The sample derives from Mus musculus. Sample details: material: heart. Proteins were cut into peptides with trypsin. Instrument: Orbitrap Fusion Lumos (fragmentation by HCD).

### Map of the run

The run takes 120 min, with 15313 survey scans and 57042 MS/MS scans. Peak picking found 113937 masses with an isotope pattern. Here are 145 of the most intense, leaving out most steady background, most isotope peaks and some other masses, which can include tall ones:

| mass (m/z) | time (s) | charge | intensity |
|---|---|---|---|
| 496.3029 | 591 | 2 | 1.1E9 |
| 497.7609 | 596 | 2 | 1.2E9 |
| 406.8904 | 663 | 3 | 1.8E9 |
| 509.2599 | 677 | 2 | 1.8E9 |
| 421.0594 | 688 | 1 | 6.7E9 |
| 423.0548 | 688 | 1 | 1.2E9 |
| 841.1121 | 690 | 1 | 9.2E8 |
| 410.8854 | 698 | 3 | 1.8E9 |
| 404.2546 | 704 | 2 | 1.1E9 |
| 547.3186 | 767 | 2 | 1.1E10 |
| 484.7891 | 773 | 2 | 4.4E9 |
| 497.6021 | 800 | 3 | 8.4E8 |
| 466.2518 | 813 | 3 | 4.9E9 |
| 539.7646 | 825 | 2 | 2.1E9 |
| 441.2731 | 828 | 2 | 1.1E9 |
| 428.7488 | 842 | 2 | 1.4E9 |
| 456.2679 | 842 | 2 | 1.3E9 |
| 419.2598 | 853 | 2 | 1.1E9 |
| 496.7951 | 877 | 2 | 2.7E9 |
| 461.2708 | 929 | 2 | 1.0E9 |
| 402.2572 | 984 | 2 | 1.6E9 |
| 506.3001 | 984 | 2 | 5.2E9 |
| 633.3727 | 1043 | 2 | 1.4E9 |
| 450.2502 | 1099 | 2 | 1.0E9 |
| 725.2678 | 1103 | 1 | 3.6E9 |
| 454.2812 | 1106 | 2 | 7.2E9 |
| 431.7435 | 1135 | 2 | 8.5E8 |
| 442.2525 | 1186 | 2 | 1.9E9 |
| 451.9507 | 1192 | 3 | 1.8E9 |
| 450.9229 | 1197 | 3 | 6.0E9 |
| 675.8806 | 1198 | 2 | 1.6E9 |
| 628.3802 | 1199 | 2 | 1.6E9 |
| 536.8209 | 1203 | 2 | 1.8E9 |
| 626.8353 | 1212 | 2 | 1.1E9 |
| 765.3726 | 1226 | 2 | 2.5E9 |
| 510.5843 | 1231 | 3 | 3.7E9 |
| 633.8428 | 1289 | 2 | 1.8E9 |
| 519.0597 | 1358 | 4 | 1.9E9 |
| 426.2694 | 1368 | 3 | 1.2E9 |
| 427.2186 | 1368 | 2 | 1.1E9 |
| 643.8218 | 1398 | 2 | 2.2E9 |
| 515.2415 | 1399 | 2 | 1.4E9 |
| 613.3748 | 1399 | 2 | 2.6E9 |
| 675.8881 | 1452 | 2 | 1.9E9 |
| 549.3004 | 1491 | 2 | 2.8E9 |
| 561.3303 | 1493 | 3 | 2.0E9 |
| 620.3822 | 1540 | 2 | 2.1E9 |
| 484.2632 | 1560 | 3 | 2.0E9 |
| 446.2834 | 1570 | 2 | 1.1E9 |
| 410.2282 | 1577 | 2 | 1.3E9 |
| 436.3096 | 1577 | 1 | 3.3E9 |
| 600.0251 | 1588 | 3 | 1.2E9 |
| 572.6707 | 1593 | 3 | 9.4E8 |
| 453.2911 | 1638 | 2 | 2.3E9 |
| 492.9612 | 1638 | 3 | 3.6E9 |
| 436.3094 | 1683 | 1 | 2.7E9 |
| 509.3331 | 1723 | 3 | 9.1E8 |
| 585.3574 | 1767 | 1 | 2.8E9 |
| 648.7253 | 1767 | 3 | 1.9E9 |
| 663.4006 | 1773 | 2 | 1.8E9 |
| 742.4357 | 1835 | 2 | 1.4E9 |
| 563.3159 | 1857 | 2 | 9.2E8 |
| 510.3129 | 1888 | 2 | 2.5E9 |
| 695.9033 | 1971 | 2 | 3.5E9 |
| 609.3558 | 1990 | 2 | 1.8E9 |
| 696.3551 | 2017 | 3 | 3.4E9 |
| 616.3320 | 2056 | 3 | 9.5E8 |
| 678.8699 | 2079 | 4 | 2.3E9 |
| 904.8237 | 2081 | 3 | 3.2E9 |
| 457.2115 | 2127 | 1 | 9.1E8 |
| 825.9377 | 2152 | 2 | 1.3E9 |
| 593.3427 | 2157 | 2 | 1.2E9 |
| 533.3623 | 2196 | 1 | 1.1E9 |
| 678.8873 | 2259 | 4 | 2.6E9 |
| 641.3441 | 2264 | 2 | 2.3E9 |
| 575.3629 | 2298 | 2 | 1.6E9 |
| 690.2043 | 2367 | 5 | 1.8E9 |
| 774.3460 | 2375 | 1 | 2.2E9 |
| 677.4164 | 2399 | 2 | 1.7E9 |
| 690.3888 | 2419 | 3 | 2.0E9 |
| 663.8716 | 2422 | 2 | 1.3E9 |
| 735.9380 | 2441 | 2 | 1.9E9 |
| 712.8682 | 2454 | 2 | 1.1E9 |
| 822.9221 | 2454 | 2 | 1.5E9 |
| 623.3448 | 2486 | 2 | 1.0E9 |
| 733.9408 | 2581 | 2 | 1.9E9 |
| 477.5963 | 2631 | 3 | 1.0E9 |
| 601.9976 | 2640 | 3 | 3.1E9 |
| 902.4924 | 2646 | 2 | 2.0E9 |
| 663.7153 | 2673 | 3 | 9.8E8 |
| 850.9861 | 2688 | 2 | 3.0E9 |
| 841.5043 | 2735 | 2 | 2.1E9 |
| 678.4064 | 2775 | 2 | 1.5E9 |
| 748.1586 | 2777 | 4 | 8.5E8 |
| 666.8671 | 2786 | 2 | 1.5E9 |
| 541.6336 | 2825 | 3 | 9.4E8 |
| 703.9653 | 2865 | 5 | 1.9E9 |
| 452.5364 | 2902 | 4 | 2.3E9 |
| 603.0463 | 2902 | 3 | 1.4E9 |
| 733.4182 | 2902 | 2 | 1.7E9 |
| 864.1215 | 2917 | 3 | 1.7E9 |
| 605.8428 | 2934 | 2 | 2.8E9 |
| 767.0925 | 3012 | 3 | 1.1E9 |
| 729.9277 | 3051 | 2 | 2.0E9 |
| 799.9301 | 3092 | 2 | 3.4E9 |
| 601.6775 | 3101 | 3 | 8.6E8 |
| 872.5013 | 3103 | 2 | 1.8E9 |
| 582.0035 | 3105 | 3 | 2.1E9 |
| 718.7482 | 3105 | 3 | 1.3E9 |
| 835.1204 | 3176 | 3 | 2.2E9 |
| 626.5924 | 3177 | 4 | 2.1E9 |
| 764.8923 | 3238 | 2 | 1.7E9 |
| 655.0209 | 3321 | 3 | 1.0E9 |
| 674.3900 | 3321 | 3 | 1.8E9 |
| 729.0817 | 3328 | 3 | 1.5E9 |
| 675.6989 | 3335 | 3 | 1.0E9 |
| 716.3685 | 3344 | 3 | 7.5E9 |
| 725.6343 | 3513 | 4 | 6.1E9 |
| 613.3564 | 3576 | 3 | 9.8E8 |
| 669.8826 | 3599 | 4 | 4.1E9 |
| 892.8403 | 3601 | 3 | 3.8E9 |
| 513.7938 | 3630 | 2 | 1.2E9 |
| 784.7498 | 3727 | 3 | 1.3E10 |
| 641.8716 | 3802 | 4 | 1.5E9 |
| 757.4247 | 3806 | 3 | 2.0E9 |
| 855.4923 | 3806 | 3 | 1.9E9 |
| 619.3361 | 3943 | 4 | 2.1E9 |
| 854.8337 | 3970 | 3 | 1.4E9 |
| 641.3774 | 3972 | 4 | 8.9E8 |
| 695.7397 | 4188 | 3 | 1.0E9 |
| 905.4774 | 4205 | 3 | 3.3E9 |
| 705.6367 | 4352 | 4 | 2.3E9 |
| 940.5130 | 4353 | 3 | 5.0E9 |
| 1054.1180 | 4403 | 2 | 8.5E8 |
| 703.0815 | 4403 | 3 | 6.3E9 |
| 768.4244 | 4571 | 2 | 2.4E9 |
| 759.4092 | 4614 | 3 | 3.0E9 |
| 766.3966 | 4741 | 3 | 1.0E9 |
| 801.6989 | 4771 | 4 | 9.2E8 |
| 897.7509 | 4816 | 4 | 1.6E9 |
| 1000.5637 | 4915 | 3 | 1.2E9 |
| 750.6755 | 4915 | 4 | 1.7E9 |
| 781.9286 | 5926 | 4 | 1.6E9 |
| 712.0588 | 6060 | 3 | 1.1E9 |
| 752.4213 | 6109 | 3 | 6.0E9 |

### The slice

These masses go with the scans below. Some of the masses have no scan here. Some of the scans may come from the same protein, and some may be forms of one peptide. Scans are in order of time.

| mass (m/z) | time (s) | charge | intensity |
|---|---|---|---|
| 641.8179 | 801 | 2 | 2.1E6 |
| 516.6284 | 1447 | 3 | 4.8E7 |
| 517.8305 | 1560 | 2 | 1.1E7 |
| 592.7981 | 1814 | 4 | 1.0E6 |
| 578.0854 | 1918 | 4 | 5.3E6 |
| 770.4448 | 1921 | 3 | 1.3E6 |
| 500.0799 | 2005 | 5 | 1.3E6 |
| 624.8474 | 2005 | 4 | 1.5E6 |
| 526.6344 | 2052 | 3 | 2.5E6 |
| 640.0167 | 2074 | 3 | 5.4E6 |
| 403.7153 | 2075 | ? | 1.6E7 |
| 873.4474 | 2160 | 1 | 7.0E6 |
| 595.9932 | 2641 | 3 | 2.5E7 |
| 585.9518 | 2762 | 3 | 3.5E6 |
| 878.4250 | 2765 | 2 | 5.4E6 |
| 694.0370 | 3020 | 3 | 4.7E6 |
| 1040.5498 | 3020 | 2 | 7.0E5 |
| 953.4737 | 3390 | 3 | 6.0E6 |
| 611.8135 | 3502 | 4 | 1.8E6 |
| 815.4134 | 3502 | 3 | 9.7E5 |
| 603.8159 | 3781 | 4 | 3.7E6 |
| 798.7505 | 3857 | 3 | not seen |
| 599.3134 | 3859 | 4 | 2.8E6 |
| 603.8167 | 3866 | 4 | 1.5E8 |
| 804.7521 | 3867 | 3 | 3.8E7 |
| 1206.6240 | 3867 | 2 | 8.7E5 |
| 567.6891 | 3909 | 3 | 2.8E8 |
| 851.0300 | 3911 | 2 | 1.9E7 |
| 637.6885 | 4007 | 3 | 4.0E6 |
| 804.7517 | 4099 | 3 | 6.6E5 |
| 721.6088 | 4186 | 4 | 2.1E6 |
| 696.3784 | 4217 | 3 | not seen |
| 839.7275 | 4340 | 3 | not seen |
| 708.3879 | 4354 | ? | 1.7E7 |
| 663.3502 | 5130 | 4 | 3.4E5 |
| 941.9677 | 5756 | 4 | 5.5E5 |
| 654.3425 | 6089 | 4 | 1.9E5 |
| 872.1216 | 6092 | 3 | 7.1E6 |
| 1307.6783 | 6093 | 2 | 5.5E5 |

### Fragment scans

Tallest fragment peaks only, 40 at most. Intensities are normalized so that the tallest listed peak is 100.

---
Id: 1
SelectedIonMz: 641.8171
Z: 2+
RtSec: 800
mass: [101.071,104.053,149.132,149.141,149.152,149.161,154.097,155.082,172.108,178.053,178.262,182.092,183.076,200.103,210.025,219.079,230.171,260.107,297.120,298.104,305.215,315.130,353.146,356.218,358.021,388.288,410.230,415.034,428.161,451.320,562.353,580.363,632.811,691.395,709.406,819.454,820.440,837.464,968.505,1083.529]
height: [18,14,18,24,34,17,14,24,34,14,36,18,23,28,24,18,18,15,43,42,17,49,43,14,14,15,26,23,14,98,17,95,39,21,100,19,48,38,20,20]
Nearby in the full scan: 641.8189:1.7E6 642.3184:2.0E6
Proposed peptide: QADMQEEK[TMTpro] (99%)
Labelled peaks: 101.071 = a1+, 104.053 = immonium M, 172.108 = a2+, 182.092 = b2-H2O+, 183.076 = b2-NH3+, 200.103 = b2+, 260.107 = MQ internal, 297.120 = b3-H2O+, 298.104 = b3-NH3+, 305.215 = cleaved tag, 315.130 = b3+, 410.230 = y4-H2O++, 428.161 = b4-H2O+, 451.320 = y1+, 562.353 = y2-H2O+, 580.363 = y2+, 632.811 = p-H2O++, 691.395 = y3-H2O+, 709.406 = y3+, 819.454 = y4-H2O+, 820.440 = y4-NH3+, 837.464 = y4+, 968.505 = y5+, 1083.529 = y6+

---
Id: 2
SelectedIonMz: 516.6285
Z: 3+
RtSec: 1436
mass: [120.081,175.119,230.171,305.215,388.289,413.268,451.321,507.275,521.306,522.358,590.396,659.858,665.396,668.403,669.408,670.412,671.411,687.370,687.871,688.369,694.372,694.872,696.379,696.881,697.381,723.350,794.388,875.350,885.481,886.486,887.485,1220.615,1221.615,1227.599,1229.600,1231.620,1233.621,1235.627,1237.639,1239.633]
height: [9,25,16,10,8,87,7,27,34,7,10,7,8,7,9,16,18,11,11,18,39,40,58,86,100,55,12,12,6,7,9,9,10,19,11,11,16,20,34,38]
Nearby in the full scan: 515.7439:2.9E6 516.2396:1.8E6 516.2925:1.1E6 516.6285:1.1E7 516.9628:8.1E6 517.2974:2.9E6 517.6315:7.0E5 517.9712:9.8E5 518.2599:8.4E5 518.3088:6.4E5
Proposed peptide: [TMTpro]-SDTDAFK[TMTpro]R (99%)
Labelled peaks: 120.081 = immonium F, 175.119 = y1+, 305.215 = cleaved tag, 413.268 = y4++, 507.275 = b2+, 521.306 = y6++, 590.396 = y2-NH3+, 723.350 = b4+, 794.388 = b5+

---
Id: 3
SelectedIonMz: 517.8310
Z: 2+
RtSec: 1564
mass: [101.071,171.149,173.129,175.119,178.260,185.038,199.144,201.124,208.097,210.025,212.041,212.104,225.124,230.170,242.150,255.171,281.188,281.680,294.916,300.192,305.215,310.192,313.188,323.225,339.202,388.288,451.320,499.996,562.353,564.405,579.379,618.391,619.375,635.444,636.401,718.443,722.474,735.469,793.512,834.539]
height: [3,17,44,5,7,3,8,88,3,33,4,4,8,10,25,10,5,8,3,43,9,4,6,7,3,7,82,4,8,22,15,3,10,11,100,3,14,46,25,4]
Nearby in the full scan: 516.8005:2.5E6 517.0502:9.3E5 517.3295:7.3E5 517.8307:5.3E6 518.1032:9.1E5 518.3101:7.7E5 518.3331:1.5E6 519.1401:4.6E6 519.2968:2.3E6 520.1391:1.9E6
Proposed peptide: SLVVGQK[TMTpro] (99%)
Labelled peaks: 101.071 = immonium Q, 171.149 = VV-CO internal, 173.129 = a2+, 199.144 = VV internal, 201.124 = b2+, 300.192 = b3+, 305.215 = cleaved tag, 451.320 = y1+, 562.353 = y2-NH3+, 579.379 = y2+, 618.391 = y3-H2O+, 619.375 = y3-NH3+, 636.401 = y3+, 718.443 = y4-NH3+, 735.469 = y4+, 834.539 = y5+

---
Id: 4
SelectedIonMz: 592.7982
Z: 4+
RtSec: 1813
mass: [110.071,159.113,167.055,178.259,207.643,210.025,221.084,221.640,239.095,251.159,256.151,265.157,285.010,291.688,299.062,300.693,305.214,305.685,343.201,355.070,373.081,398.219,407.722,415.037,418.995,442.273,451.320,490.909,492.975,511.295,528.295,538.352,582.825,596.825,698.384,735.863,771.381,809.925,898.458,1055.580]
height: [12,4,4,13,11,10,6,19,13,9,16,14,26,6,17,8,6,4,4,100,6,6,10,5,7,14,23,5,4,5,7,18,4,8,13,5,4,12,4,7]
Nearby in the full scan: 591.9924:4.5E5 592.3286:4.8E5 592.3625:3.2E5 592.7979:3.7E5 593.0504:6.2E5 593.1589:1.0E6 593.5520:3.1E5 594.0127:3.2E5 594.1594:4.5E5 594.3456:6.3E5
Proposed peptide: [TMTpro]-HSVGELQHM[Oxidation]MAEC[Carbamidomethyl]SK[TMTpro] (50%); alternatively [TMTpro]-HSVGELQHMM[Oxidation]AEC[Carbamidomethyl]SK[TMTpro] (50%)
The fragments leave the site open.
Labelled peaks (best match): 110.071 = immonium H, 221.640 = b1++, 256.151 = b2-H2O++, 265.157 = b2++, 305.214 = cleaved tag, 305.685 = b3-H2O++, 343.201 = b4++, 398.219 = b8+++, 407.722 = b5++, 442.273 = b1+, 451.320 = y1+, 490.909 = b10+++, 511.295 = b2-H2O+, 528.295 = b7++, 538.352 = y2+, 596.825 = b8++, 698.384 = y3+, 735.863 = b10++, 771.381 = b11++, 898.458 = y5+, 1055.580 = b7+

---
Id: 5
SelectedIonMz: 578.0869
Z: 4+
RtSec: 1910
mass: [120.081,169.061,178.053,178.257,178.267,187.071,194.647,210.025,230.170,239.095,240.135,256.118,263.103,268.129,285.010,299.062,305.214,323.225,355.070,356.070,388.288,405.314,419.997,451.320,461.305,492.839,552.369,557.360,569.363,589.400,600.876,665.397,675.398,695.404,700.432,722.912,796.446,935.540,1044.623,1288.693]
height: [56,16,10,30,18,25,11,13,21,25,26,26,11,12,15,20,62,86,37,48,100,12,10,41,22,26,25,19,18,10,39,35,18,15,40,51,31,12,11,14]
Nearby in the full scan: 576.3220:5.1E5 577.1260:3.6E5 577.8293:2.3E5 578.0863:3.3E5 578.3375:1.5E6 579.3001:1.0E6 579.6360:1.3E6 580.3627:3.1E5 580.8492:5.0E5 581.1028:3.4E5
Proposed peptide: EGVK[TMTpro]FDESEK[TMTpro]TK[TMTpro] (99%)
Labelled peaks: 120.081 = immonium F, 169.061 = b2-H2O+, 187.071 = b2+, 268.129 = b3-H2O+, 305.214 = cleaved tag, 451.320 = y1+, 492.839 = y3++, 552.369 = y2+, 557.360 = y4++, 589.400 = GVK[TMTpro] internal, 600.876 = y5++, 665.397 = y6++, 675.398 = y9+++, 695.404 = K[TMTpro]FD internal, 700.432 = b4-H2O+, 722.912 = y7++, 796.446 = y8++

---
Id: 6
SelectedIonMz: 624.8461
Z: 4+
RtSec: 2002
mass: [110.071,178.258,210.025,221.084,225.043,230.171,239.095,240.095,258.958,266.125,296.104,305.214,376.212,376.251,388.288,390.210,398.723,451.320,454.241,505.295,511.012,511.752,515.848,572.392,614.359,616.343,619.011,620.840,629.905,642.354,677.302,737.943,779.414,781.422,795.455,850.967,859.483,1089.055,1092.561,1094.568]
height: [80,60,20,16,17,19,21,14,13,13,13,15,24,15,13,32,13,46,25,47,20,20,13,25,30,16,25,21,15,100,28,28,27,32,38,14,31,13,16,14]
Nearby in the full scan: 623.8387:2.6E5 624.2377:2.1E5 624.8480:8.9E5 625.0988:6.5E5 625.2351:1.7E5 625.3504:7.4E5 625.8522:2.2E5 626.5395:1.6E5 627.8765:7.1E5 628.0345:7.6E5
Proposed peptide: [TMTpro]-AEHHQDSEDLFK[TMTpro]K[TMTpro] (99%)
Labelled peaks: 110.071 = immonium H, 266.125 = HQ internal, 305.214 = cleaved tag, 376.251 = b1+, 390.210 = b4++, 451.320 = y1+, 454.241 = b5++, 505.295 = b2+, 511.752 = b6++, 515.848 = y3++, 572.392 = y4++, 614.359 = a3+, 619.011 = y10+++, 629.905 = y5++, 642.354 = b3+, 677.302 = b9++, 737.943 = y7++, 779.414 = b4+, 795.455 = y8++, 850.967 = y9-NH3++, 859.483 = y9++

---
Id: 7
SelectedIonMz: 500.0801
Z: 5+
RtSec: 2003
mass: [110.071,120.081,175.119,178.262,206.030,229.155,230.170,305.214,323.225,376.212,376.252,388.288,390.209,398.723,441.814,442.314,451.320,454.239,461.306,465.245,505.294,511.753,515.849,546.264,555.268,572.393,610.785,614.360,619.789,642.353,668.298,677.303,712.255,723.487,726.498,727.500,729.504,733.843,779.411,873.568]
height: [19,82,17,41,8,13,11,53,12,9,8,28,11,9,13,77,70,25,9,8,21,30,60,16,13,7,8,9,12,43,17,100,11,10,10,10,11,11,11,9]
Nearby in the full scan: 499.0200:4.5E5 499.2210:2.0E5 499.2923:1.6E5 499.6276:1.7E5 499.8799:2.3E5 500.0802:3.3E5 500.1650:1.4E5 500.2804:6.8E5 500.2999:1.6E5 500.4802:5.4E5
Same neutral mass as scan 6, in a different charge state and at about the same time. Recurring here: scan 6's b4+, b4++, b5++, b6++, b9++, y1+, y3++ and y4++.
Proposed peptide: [TMTpro]-AEHHQDSEDLFK[TMTpro]K[TMTpro] (99%)
Labelled peaks: 110.071 = immonium H, 120.081 = immonium F, 305.214 = cleaved tag, 376.252 = b1+, 390.209 = b4++, 442.314 = y2++, 451.320 = y1+, 454.239 = b5++, 505.294 = b2+, 511.753 = b6++, 515.849 = y3++, 546.264 = b7-H2O++, 555.268 = b7++, 572.393 = y4++, 610.785 = b8-H2O++, 614.360 = a3+, 619.789 = b8++, 642.353 = b3+, 668.298 = b9-H2O++, 677.303 = b9++, 733.843 = b10++, 779.411 = b4+

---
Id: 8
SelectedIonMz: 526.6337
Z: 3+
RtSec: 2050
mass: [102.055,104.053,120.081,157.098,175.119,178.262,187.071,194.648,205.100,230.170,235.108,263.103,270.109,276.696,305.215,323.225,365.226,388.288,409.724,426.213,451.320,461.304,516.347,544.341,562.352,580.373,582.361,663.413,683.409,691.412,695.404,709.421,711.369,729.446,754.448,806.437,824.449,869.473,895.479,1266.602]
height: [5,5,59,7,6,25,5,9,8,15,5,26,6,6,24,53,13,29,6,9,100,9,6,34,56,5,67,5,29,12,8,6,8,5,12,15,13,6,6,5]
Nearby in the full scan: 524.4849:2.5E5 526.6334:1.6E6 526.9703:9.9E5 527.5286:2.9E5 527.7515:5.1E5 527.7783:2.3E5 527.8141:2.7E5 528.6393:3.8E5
Proposed peptide: EK[TMTpro]FDATMK[TMTpro] (99%)
Labelled peaks: 102.055 = a1+, 104.053 = immonium M, 120.081 = immonium F, 187.071 = DA internal, 235.108 = FD-CO internal, 263.103 = FD internal, 305.215 = cleaved tag, 451.320 = y1+, 544.341 = b2-H2O+, 562.352 = b2+, 582.361 = y2+, 683.409 = y3+, 691.412 = b3-H2O+, 695.404 = K[TMTpro]FD internal, 709.421 = b3+, 754.448 = y4+, 806.437 = b4-H2O+, 824.449 = b4+, 869.473 = y5+, 895.479 = b5+

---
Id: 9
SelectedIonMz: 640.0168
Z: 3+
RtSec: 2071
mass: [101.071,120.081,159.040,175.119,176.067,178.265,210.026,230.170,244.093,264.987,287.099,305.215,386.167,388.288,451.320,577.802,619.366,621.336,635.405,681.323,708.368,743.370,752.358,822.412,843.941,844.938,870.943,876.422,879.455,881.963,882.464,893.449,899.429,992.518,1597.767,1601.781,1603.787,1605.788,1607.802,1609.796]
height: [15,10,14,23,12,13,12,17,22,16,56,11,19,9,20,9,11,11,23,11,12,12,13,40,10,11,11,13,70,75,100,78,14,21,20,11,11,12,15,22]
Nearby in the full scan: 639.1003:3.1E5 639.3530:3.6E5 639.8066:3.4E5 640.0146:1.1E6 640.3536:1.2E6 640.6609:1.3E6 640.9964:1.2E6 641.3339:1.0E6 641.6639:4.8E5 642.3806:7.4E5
Proposed peptide: [TMTpro]-C[Carbamidomethyl]SEAFVREPSK[TMTpro] (90%)
Labelled peaks: 120.081 = immonium F, 305.215 = cleaved tag, 451.320 = y1+, 577.802 = b7++, 619.366 = y8++, 635.405 = y3+, 681.323 = b3+, 752.358 = b4+, 899.429 = b5+

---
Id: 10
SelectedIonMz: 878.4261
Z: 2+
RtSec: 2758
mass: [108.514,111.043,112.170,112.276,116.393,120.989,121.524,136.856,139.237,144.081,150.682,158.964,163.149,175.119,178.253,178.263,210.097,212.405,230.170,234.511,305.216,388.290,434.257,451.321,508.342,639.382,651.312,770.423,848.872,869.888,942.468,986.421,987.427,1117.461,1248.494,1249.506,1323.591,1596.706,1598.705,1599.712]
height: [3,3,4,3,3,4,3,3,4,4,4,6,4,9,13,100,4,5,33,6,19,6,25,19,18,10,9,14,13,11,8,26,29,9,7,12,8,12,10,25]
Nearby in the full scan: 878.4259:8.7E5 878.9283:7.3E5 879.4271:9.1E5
Proposed peptide: [TMTpro]-EGC[Carbamidomethyl]YGDMMGK[TMTpro] (99%)
Labelled peaks: 305.216 = cleaved tag, 434.257 = b1+, 451.321 = y1+, 508.342 = y2+, 639.382 = y3+, 651.312 = b3+, 770.423 = y4+, 942.468 = y6+, 986.421 = b6+, 987.427 = b6+ iso1, 1117.461 = b7+, 1248.494 = b8+

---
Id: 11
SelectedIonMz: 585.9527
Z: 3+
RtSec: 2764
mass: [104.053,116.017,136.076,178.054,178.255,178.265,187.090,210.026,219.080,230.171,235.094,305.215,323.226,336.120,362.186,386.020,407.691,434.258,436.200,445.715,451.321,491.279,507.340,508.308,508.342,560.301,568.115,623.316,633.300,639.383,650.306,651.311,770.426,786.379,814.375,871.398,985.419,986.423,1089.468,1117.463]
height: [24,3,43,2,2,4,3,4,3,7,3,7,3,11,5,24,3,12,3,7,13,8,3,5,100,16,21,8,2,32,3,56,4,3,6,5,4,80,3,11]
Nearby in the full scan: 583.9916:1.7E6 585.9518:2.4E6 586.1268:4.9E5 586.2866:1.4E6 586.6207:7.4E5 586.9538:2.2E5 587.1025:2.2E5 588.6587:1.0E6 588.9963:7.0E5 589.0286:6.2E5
Same neutral mass as scan 10, at another charge and at about the same time. The peaks in common include scan 10's b1+, b3+, b6+, b7+, y1+, y2+, y3+ and y4+.
Proposed peptide: [TMTpro]-EGC[Carbamidomethyl]YGDMMGK[TMTpro] (99%)
Labelled peaks: 104.053 = immonium M, 136.076 = immonium Y, 305.215 = cleaved tag, 336.120 = YGD internal, 434.258 = b1+, 451.321 = y1+, 491.279 = b2+, 508.342 = y2+, 623.316 = a3+, 633.300 = b3-H2O+, 639.383 = y3+, 651.311 = b3+, 770.426 = y4+, 786.379 = a4+, 814.375 = b4+, 871.398 = b5+, 986.423 = b6+, 1089.468 = a7+, 1117.463 = b7+

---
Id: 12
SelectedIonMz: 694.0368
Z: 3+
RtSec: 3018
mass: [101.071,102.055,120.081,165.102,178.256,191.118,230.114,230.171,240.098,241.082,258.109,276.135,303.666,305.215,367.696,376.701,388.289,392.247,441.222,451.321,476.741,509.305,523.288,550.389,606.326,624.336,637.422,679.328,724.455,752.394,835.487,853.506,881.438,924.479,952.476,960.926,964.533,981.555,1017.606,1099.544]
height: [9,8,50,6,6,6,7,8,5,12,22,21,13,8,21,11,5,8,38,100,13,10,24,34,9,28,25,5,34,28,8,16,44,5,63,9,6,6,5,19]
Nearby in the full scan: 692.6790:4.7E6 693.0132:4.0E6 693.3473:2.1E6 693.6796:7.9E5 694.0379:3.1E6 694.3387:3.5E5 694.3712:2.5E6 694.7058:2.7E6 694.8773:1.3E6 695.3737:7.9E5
Proposed peptide: [TMTpro]-SMTQEAFQESSVK[TMTpro] (99%)
Labelled peaks: 101.071 = immonium Q, 102.055 = immonium E, 120.081 = immonium F, 230.114 = TQ internal, 240.098 = QE-H2O internal, 258.109 = QE internal, 276.135 = FQ internal, 305.215 = cleaved tag, 392.247 = b1+, 451.321 = y1+, 523.288 = b2+, 550.389 = y2+, 606.326 = b3-H2O+, 624.336 = b3+, 637.422 = y3+, 724.455 = y4+, 752.394 = b4+, 835.487 = y5-H2O+, 881.438 = b5+, 924.479 = a6+, 952.476 = b6+, 964.533 = y6-NH3+, 981.555 = y6+, 1099.544 = b7+

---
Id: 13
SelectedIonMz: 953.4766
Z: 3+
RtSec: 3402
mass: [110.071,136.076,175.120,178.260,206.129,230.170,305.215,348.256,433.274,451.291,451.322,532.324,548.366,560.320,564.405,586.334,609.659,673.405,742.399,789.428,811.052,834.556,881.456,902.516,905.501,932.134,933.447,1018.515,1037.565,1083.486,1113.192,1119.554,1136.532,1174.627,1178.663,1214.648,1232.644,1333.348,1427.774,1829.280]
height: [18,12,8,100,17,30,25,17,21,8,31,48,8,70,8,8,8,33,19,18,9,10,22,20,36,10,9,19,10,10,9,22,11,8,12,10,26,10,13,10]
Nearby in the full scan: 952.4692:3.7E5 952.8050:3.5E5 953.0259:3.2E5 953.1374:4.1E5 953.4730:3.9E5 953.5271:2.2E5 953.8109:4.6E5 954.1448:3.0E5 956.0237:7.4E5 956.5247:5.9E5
Proposed peptide: [TMTpro]-QQPMIYIC[Carbamidomethyl]GEC[Carbamidomethyl]HTENEIK[TMTpro] (99%)
Labelled peaks: 110.071 = immonium H, 136.076 = immonium Y, 305.215 = cleaved tag, 433.274 = b1+, 451.322 = y1+, 564.405 = y2+, 789.428 = b4+, 902.516 = b5+, 1037.565 = y6+, 1083.486 = b15++, 1174.627 = y7+, 1178.663 = b7+

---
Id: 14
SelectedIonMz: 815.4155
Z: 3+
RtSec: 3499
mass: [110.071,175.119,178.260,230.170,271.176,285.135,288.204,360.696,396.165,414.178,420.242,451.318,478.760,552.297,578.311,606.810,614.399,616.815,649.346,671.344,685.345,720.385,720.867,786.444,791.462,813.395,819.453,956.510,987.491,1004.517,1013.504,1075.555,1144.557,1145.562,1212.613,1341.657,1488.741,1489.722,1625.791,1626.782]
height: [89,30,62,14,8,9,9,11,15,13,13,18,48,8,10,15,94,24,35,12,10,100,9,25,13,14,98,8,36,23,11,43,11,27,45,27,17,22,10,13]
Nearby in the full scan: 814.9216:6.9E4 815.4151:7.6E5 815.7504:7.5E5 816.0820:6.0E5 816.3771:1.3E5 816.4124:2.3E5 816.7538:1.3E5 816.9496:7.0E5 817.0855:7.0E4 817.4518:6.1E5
Proposed peptide: [TMTpro]-DGTAAVHFEHAW[Dioxidation]GDGVAVLR (90%)
Labelled peaks: 110.071 = immonium H, 175.119 = y1+, 271.176 = y2-NH3+, 285.135 = HF internal, 288.204 = y2+, 396.165 = HFE-H2O internal, 414.178 = HFE internal, 420.242 = b1+, 478.760 = b7++, 552.297 = b8++, 578.311 = b3+, 606.810 = y11++, 614.399 = y6+, 616.815 = b9++, 649.346 = b4+, 685.345 = b10++, 720.385 = b5+, 720.867 = b11++, 786.444 = y8+, 791.462 = a6+, 813.395 = y14++, 819.453 = b6+, 956.510 = b7+, 987.491 = y9-NH3+, 1004.517 = y9+, 1075.555 = y10+, 1212.613 = y11+, 1341.657 = y12+, 1625.791 = y14+, 1626.782 = y14+ iso1

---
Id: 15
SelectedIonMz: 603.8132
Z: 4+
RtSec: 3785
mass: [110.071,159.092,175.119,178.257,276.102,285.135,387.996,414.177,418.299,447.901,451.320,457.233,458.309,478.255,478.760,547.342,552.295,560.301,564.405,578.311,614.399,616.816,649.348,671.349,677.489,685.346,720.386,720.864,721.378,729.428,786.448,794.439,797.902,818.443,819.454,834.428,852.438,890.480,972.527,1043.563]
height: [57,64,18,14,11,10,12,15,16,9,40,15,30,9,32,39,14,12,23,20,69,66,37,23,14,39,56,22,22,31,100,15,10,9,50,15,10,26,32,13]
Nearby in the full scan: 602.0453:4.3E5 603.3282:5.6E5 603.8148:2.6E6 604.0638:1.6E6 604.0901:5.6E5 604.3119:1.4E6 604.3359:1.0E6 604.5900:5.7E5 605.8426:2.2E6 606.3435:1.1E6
Compared with scan 14, this peptide measures about 32.00 Da lighter. Shared peaks include scan 14's b7++, b8++, b9++, b10++, b11++, y1+, y6+ and y8+. Shifted by that mass: scan 14's y9+ to 972.527, y10+ to 1043.563.
Proposed peptide: [TMTpro]-DGTAAVHFEHAWGDGVAVLR (90%)
Labelled peaks: 110.071 = immonium H, 159.092 = immonium W, 175.119 = y1+, 285.135 = HF internal, 414.177 = HFE internal, 457.233 = b10+++, 458.309 = y4+, 478.255 = y9-NH3++, 478.760 = b7++, 552.295 = b8++, 560.301 = b3-H2O+, 578.311 = b3+, 614.399 = y6+, 616.816 = b9++, 649.348 = b4+, 685.346 = b10++, 720.386 = b5+, 720.864 = b11++, 729.428 = y7+, 786.448 = y8+, 819.454 = b6+, 972.527 = y9+, 1043.563 = y10+

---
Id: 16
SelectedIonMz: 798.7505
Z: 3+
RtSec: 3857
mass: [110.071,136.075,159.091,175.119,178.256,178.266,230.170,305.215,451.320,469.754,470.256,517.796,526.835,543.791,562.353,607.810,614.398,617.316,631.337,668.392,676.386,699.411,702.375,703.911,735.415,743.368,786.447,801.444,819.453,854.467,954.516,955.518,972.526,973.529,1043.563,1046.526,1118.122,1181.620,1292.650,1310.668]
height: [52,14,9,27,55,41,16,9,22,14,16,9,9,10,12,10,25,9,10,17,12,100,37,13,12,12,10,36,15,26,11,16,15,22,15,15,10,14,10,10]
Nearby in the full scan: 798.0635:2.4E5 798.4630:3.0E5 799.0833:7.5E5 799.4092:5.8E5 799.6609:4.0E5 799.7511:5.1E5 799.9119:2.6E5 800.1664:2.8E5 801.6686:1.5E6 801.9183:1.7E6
Compared with scan 15, the neutral mass is about 17.99 Da lighter. Recurring here: scan 15's y1+, y6+, y8+, y9+ and y10+. Shifted by that mass, divided by the ion's charge: scan 15's b6+ to 801.444, b7++ to 469.754, b9++ to 607.810.
Proposed peptide: [TMTpro]-D[Dehydrated]GTAAVHFEHAWGDGVAVLR (60%); alternatively [TMTpro]-DGT[Dehydrated]AAVHFEHAWGDGVAVLR (30%)
The fragments leave the site open.
Labelled peaks (best match): 110.071 = immonium H, 159.091 = immonium W, 175.119 = y1+, 305.215 = cleaved tag, 469.754 = b7++, 470.256 = b7++ iso1, 607.810 = b9++, 614.398 = y6+, 631.337 = b4+, 702.375 = b5+, 786.447 = y8+, 801.444 = b6+, 954.516 = y9-H2O+, 972.526 = y9+, 1043.563 = y10+

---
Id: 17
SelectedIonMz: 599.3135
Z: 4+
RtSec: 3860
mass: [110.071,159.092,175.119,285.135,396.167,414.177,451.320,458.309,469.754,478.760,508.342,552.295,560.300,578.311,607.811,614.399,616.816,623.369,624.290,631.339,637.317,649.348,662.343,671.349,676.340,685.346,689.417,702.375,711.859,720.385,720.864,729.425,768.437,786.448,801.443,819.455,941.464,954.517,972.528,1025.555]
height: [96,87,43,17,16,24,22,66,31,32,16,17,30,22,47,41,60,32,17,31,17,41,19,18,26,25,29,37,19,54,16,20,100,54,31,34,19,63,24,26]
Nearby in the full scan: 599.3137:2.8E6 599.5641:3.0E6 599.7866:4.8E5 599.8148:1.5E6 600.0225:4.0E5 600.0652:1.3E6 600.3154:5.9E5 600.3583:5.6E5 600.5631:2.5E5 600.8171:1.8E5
Proposed peptide: unassigned

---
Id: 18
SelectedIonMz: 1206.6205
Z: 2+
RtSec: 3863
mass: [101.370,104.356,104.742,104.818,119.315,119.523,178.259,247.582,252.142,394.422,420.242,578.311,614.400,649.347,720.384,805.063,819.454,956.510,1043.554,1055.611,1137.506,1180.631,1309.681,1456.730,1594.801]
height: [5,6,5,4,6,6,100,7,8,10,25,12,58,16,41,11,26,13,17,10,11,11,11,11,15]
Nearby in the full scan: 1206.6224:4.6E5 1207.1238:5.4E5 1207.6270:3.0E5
Same neutral mass as scan 15, at another charge. The peaks in common include scan 15's b3+, b4+, b5+, b6+, y6+ and y10+.
Proposed peptide: [TMTpro]-DGTAAVHFEHAWGDGVAVLR (99%)
Labelled peaks: 420.242 = b1+, 578.311 = b3+, 614.400 = y6+, 649.347 = b4+, 720.384 = b5+, 819.454 = b6+, 956.510 = b7+, 1043.554 = y10+, 1180.631 = y11+, 1456.730 = y13+

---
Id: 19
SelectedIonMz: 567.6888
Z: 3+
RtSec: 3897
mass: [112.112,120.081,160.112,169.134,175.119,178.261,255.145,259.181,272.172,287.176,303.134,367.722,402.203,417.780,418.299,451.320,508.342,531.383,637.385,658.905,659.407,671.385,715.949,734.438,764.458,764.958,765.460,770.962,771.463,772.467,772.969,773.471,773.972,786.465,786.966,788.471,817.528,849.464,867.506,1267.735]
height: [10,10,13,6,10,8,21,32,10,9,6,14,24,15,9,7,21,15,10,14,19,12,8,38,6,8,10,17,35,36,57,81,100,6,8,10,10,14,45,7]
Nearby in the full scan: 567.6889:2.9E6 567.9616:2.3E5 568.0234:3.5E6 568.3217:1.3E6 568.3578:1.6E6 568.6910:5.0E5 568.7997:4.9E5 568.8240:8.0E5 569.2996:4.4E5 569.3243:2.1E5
Proposed peptide: [TMTpro]-ILFRPVASQLPR (99%)
Labelled peaks: 120.081 = immonium F, 175.119 = y1+, 255.145 = y2-NH3+, 272.172 = y2+, 417.780 = b4++, 418.299 = b1+, 531.383 = b2+, 658.905 = b9++, 659.407 = b9++ iso1, 671.385 = y6+, 817.528 = b4-NH3+, 867.506 = y8+

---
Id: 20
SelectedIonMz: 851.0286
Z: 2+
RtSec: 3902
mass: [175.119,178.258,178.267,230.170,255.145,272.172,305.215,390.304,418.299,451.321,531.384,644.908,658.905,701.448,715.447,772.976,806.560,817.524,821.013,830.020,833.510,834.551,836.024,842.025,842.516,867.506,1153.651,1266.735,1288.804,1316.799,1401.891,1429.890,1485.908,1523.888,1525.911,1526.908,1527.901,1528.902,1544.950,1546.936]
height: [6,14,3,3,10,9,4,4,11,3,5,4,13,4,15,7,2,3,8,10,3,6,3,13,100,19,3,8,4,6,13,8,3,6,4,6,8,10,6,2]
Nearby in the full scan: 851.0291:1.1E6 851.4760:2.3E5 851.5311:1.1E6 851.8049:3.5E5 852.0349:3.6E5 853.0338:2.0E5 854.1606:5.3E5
The same neutral mass as scan 19, at another charge and at about the same time. Recurring here: scan 19's b1+, b2+, b9++, y1+, y2+ and y8+.
Proposed peptide: [TMTpro]-ILFRPVASQLPR (99%)
Labelled peaks: 175.119 = y1+, 255.145 = y2-NH3+, 272.172 = y2+, 305.215 = cleaved tag, 390.304 = a1+, 418.299 = b1+, 531.384 = b2+, 658.905 = b9++, 715.447 = b10++, 806.560 = a4+, 817.524 = b4-NH3+, 834.551 = b4+, 842.025 = p-H2O++, 842.516 = p-NH3++, 867.506 = y8+, 1153.651 = y10-NH3+, 1266.735 = y11-NH3+, 1288.804 = a9+, 1316.799 = b9+, 1401.891 = a10+, 1429.890 = b10+

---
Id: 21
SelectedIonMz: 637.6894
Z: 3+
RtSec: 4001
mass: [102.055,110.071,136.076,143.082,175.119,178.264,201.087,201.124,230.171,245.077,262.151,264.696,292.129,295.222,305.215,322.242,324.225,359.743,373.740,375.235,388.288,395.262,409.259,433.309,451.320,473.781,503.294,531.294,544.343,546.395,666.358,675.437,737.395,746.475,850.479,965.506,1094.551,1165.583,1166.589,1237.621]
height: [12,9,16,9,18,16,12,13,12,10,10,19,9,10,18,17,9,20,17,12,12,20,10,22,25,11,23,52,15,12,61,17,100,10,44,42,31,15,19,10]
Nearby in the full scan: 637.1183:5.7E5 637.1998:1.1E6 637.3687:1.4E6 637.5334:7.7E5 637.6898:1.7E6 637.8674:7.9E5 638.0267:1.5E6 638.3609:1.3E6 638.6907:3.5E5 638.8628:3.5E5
Proposed peptide: [TMTpro]-KLEAAEDIAYQLSR (65%); alternatively K[TMTpro]LEAAEDIAYQLSR (30%)
The fragments leave the site open.
Labelled peaks (best match): 102.055 = immonium E, 136.076 = immonium Y, 143.082 = AA internal, 175.119 = y1+, 201.087 = EA internal, 201.124 = LS internal, 245.077 = ED internal, 262.151 = y2+, 264.696 = b2-H2O++, 292.129 = YQ internal, 305.215 = cleaved tag, 373.740 = b4++, 375.235 = y3+, 409.259 = b5++, 433.309 = b1+, 473.781 = b6++, 503.294 = y4+, 531.294 = b7++, 546.395 = b2+, 666.358 = y5+, 675.437 = b3+, 737.395 = y6+, 746.475 = b4+, 850.479 = y7+, 965.506 = y8+, 1094.551 = y9+, 1165.583 = y10+, 1166.589 = y10+ iso1

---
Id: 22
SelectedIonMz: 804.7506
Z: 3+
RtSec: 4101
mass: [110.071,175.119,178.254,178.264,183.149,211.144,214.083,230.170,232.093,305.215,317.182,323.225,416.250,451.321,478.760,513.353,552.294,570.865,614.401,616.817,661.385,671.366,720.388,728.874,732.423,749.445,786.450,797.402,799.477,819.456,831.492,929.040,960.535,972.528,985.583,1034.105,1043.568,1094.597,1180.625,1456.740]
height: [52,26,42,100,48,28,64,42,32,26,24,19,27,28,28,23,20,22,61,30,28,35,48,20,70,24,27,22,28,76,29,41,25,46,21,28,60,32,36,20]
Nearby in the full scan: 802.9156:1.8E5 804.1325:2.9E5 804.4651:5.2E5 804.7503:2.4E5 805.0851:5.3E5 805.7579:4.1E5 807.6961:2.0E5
The same neutral mass as scan 18, in a different charge state, but 4 min later. The peaks in common include that scan's b5+, b6+, y6+, y10+, y11+ and y13+.
Proposed peptide: [TMTpro]-DGTAAVHFEHAWGDGVAVLR (99%)
Labelled peaks: 110.071 = immonium H, 175.119 = y1+, 305.215 = cleaved tag, 478.760 = b7++, 552.294 = b8++, 614.401 = y6+, 616.817 = b9++, 720.388 = b5+, 728.874 = y13++, 786.450 = y8+, 797.402 = y14++, 819.456 = b6+, 972.528 = y9+, 1043.568 = y10+, 1180.625 = y11+, 1456.740 = y13+

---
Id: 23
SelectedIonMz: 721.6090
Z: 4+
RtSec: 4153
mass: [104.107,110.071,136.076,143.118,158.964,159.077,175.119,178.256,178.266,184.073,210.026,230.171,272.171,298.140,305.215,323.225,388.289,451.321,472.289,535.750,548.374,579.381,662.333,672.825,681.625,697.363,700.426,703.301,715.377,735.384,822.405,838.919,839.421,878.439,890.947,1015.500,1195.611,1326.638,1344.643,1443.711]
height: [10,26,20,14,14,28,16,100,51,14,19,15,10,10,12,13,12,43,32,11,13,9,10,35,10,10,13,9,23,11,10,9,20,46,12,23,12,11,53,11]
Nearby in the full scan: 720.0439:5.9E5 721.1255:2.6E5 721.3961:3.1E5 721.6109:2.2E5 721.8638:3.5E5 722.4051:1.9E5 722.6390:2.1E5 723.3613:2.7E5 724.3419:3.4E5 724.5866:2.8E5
Proposed peptide: no confident match

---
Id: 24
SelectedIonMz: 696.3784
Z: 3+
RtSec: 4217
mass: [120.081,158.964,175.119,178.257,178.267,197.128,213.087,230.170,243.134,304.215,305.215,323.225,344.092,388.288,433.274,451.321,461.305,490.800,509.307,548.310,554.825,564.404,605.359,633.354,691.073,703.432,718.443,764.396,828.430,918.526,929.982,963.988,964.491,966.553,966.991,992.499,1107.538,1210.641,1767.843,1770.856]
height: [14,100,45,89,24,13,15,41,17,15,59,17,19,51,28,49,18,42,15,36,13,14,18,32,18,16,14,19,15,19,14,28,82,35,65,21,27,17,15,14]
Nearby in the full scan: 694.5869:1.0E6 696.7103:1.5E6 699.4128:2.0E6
Proposed peptide: [TMTpro]-QAEMLDDLMEK[TMTpro]R (99%)
Labelled peaks: 175.119 = y1+, 304.215 = y2++, 305.215 = cleaved tag, 433.274 = b1+, 490.800 = y5++, 548.310 = y6++, 605.359 = a3+, 633.354 = b3+, 764.396 = b4+, 992.499 = b6+, 1107.538 = b7+, 1210.641 = y7+

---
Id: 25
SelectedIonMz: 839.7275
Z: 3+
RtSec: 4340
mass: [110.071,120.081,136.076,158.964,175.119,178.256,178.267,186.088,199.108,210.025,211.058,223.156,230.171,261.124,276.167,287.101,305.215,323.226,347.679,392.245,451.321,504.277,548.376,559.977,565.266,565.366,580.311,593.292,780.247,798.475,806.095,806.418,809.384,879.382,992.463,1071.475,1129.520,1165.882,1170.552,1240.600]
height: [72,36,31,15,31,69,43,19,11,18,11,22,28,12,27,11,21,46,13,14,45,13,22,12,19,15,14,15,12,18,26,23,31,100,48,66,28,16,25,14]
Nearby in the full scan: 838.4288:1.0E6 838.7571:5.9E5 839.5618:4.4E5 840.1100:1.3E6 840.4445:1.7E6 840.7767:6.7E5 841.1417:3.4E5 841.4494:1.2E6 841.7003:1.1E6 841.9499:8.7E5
Proposed peptide: [TMTpro]-SMGNDFDVFAHIGNDTSETR (99%)
Labelled peaks: 110.071 = immonium H, 120.081 = immonium F, 175.119 = y1+, 276.167 = y2+, 287.101 = GND internal, 305.215 = cleaved tag, 392.245 = b1+, 565.266 = y10++, 580.311 = b3+, 593.292 = y5+, 809.384 = b5+, 879.382 = y8+, 992.463 = y9+, 1071.475 = b7+, 1129.520 = y10+, 1170.552 = b8+

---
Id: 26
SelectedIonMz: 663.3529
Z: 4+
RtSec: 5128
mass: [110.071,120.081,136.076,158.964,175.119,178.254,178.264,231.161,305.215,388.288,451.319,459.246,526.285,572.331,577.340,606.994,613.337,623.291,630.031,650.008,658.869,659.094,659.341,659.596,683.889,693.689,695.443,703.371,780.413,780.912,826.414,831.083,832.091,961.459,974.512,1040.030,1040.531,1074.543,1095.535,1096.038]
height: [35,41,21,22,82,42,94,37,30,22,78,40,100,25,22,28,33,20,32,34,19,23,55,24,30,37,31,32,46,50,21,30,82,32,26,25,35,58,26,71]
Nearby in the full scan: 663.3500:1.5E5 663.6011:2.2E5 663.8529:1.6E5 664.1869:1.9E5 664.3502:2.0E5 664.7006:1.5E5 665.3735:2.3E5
Proposed peptide: [TMTpro]-RPVLDREYQDIEEMIFHR (99%)
Labelled peaks: 110.071 = immonium H, 120.081 = immonium F, 136.076 = immonium Y, 175.119 = y1+, 231.161 = b1++, 305.215 = cleaved tag, 459.246 = y3+, 526.285 = b10+++, 572.331 = y4+, 577.340 = b7-NH3++, 606.994 = b12+++, 650.008 = b13+++, 658.869 = b8-NH3++, 659.094 = p-NH3++++, 659.341 = p-NH3++++ iso1, 659.596 = p-NH3++++ iso2, 693.689 = b14+++, 703.371 = y5+, 780.413 = b16+++, 961.459 = y7+, 974.512 = b13++, 1040.030 = b14++, 1040.531 = b14++ iso1, 1074.543 = y8+, 1095.535 = y17++

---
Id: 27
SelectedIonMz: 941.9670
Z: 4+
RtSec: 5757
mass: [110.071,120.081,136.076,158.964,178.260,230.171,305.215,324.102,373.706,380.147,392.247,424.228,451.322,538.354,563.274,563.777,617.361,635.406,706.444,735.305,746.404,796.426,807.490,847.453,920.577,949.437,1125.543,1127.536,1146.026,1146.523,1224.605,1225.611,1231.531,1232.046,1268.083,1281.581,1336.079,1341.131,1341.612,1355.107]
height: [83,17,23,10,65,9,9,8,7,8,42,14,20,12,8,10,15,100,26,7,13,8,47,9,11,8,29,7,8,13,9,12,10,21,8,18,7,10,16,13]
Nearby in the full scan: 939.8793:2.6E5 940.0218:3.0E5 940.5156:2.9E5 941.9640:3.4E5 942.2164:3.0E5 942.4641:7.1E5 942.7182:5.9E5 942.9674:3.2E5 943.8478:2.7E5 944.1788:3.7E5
Proposed peptide: [TMTpro]-SPQETYDVYC[Carbamidomethyl]YVDHLDGDVFHITAPSK[TMTpro] (99%)
Labelled peaks: 110.071 = immonium H, 120.081 = immonium F, 136.076 = immonium Y, 305.215 = cleaved tag, 324.102 = YC[Carbamidomethyl] internal, 380.147 = TYD internal, 392.247 = b1+, 451.322 = y1+, 538.354 = y2+, 617.361 = b3+, 635.406 = y3+, 706.444 = y4+, 746.404 = b4+, 807.490 = y5+, 847.453 = b5+, 920.577 = y6+, 1125.543 = b7+, 1224.605 = b8+, 1225.611 = b8+ iso1

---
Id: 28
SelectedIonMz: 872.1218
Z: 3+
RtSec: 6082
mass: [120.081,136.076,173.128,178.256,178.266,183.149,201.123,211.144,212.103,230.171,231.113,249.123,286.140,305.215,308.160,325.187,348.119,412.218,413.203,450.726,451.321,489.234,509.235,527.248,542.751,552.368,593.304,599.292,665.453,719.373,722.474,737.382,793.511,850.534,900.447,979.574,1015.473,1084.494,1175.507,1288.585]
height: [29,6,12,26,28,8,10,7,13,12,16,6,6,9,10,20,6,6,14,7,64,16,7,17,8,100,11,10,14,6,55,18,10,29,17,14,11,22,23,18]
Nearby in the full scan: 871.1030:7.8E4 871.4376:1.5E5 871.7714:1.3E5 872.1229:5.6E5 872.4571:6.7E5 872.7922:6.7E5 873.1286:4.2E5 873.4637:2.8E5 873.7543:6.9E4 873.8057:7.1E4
Proposed peptide: NPLSDPLYDC[Carbamidomethyl]IFTVEGAGLTK[TMTpro] (98%)
Labelled peaks: 120.081 = immonium F, 136.076 = immonium Y, 173.128 = LS-CO internal, 183.149 = PL-CO internal, 201.123 = LS internal, 211.144 = PL internal, 212.103 = b2+, 231.113 = FT-H2O internal, 249.123 = FT internal, 286.140 = VEG internal, 305.215 = cleaved tag, 308.160 = b3-NH3+, 325.187 = b3+, 412.218 = b4+, 413.203 = PLSD internal, 451.321 = y1+, 489.234 = DPLY internal, 509.235 = b5-H2O+, 527.248 = b5+, 552.368 = y2+, 665.453 = y3+, 719.373 = b7-H2O+, 722.474 = y4+, 737.382 = b7+, 793.511 = y5+, 850.534 = y6+, 900.447 = b8+, 979.574 = y7+, 1015.473 = b9+, 1175.507 = b10+, 1288.585 = b11+

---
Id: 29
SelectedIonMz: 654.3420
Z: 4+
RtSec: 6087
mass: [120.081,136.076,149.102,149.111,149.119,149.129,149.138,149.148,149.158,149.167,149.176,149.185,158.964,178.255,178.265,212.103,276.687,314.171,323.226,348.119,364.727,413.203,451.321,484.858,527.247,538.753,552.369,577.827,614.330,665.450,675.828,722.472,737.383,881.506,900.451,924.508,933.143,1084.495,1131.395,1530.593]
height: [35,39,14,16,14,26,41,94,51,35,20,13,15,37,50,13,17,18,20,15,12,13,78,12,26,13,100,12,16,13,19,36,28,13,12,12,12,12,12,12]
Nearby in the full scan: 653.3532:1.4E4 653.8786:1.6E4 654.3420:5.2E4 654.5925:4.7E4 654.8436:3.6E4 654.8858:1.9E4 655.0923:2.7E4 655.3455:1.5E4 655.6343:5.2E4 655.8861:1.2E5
Same neutral mass as scan 28, in a different charge state and at about the same time. The peaks in common include scan 28's b2+, b5+, b7+, b8+, y1+, y2+, y3+ and y4+.
Proposed peptide: NPLSDPLYDC[Carbamidomethyl]IFTVEGAGLTK[TMTpro] (90%)
Labelled peaks: 120.081 = immonium F, 136.076 = immonium Y, 212.103 = b2+, 276.687 = y2++, 413.203 = PLSD internal, 451.321 = y1+, 527.247 = b5+, 552.369 = y2+, 665.450 = y3+, 722.472 = y4+, 737.383 = b7+, 900.451 = b8+

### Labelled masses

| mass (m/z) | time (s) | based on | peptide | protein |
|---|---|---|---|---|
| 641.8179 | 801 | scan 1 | QADMQEEK[TMTpro] | Npepps |
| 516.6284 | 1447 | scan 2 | [TMTpro]-SDTDAFK[TMTpro]R | Cpt2 |
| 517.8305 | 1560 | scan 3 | SLVVGQK[TMTpro] | Tgm2 |
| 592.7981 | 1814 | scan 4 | [TMTpro]-HSVGELQHM[Oxidation]MAEC[Carbamidomethyl]SK[TMTpro] (site uncertain) | Cpt2 |
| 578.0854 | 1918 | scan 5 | EGVK[TMTpro]FDESEK[TMTpro]TK[TMTpro] | Hsp90b1 |
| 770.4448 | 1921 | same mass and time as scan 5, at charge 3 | EGVK[TMTpro]FDESEK[TMTpro]TK[TMTpro] | Hsp90b1 |
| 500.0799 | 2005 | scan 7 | [TMTpro]-AEHHQDSEDLFK[TMTpro]K[TMTpro] | Sun2 |
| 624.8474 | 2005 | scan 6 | [TMTpro]-AEHHQDSEDLFK[TMTpro]K[TMTpro] | Sun2 |
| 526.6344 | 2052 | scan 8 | EK[TMTpro]FDATMK[TMTpro] | Cpt2 |
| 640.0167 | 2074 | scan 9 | [TMTpro]-C[Carbamidomethyl]SEAFVREPSK[TMTpro] | Cpt2 |
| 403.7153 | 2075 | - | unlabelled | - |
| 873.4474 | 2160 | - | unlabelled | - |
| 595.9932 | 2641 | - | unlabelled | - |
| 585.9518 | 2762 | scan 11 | [TMTpro]-EGC[Carbamidomethyl]YGDMMGK[TMTpro] | Vcan |
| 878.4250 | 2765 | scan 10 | [TMTpro]-EGC[Carbamidomethyl]YGDMMGK[TMTpro] | Vcan |
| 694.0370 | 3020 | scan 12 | [TMTpro]-SMTQEAFQESSVK[TMTpro] | Sun2 |
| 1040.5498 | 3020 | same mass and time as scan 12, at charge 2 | [TMTpro]-SMTQEAFQESSVK[TMTpro] | Sun2 |
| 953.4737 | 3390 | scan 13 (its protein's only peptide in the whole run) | [TMTpro]-QQPMIYIC[Carbamidomethyl]GEC[Carbamidomethyl]HTENEIK[TMTpro] | Polr2k (rests on one peptide) |
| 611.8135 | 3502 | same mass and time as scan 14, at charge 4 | [TMTpro]-DGTAAVHFEHAW[Dioxidation]GDGVAVLR | Cpt2 |
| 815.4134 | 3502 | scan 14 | [TMTpro]-DGTAAVHFEHAW[Dioxidation]GDGVAVLR | Cpt2 |
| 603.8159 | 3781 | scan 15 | [TMTpro]-DGTAAVHFEHAWGDGVAVLR | Cpt2 |
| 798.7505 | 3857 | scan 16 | [TMTpro]-D[Dehydrated]GTAAVHFEHAWGDGVAVLR (site uncertain) | Cpt2 |
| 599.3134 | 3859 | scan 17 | unlabelled | - |
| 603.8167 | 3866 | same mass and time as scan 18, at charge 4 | [TMTpro]-DGTAAVHFEHAWGDGVAVLR | Cpt2 |
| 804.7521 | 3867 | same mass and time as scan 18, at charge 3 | [TMTpro]-DGTAAVHFEHAWGDGVAVLR | Cpt2 |
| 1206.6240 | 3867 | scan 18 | [TMTpro]-DGTAAVHFEHAWGDGVAVLR | Cpt2 |
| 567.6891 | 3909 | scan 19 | [TMTpro]-ILFRPVASQLPR | Phb1 |
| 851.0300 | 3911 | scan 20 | [TMTpro]-ILFRPVASQLPR | Phb1 |
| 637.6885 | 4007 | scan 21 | [TMTpro]-KLEAAEDIAYQLSR (site uncertain) | Phb1 |
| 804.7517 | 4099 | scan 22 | [TMTpro]-DGTAAVHFEHAWGDGVAVLR | Cpt2 |
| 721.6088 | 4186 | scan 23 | unlabelled | - |
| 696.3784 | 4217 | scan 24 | [TMTpro]-QAEMLDDLMEK[TMTpro]R | Ak2 |
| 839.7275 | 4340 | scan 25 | [TMTpro]-SMGNDFDVFAHIGNDTSETR | Tgm2 |
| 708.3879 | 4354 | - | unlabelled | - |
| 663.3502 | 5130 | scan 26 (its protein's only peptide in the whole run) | [TMTpro]-RPVLDREYQDIEEMIFHR | Aoc3 (rests on one peptide) |
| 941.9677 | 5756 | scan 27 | [TMTpro]-SPQETYDVYC[Carbamidomethyl]YVDHLDGDVFHITAPSK[TMTpro] | Vcan |
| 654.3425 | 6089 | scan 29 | NPLSDPLYDC[Carbamidomethyl]IFTVEGAGLTK[TMTpro] | Tgm2 |
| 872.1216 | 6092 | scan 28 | NPLSDPLYDC[Carbamidomethyl]IFTVEGAGLTK[TMTpro] | Tgm2 |
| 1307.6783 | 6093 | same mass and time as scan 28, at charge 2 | NPLSDPLYDC[Carbamidomethyl]IFTVEGAGLTK[TMTpro] | Tgm2 |

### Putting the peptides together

- Scans 2, 4, 8, 9, 14, 15, 16, 18 and 22: 5 peptides of Carnitine O-palmitoyltransferase 2, mitochondrial (Cpt2, P52825). These scans cover residues 183-190, 363-382, 432-439 and 512-537 of its 658 residues.
- Scans 3, 25, 28 and 29: 3 peptides of Protein-glutamine gamma-glutamyltransferase 2 (Tgm2, P21981). These scans cover residues 419-425, 484-503 and 610-630 of its 686 residues.
- Scans 6, 7 and 12: 2 peptides of SUN domain-containing protein 2 (Sun2, Q8BJS4). These scans cover residues 378-390 and 411-423 of its 731 residues.
- Scans 10, 11 and 27: 2 peptides of Versican core protein (Vcan, Q62059). These scans cover residues 215-224 and 234-260 of its 3357 residues.
- Scans 19, 20 and 21: 2 peptides of Prohibitin 1 (Phb1, P67778). These scans cover residues 94-105 and 240-253 of its 272 residues.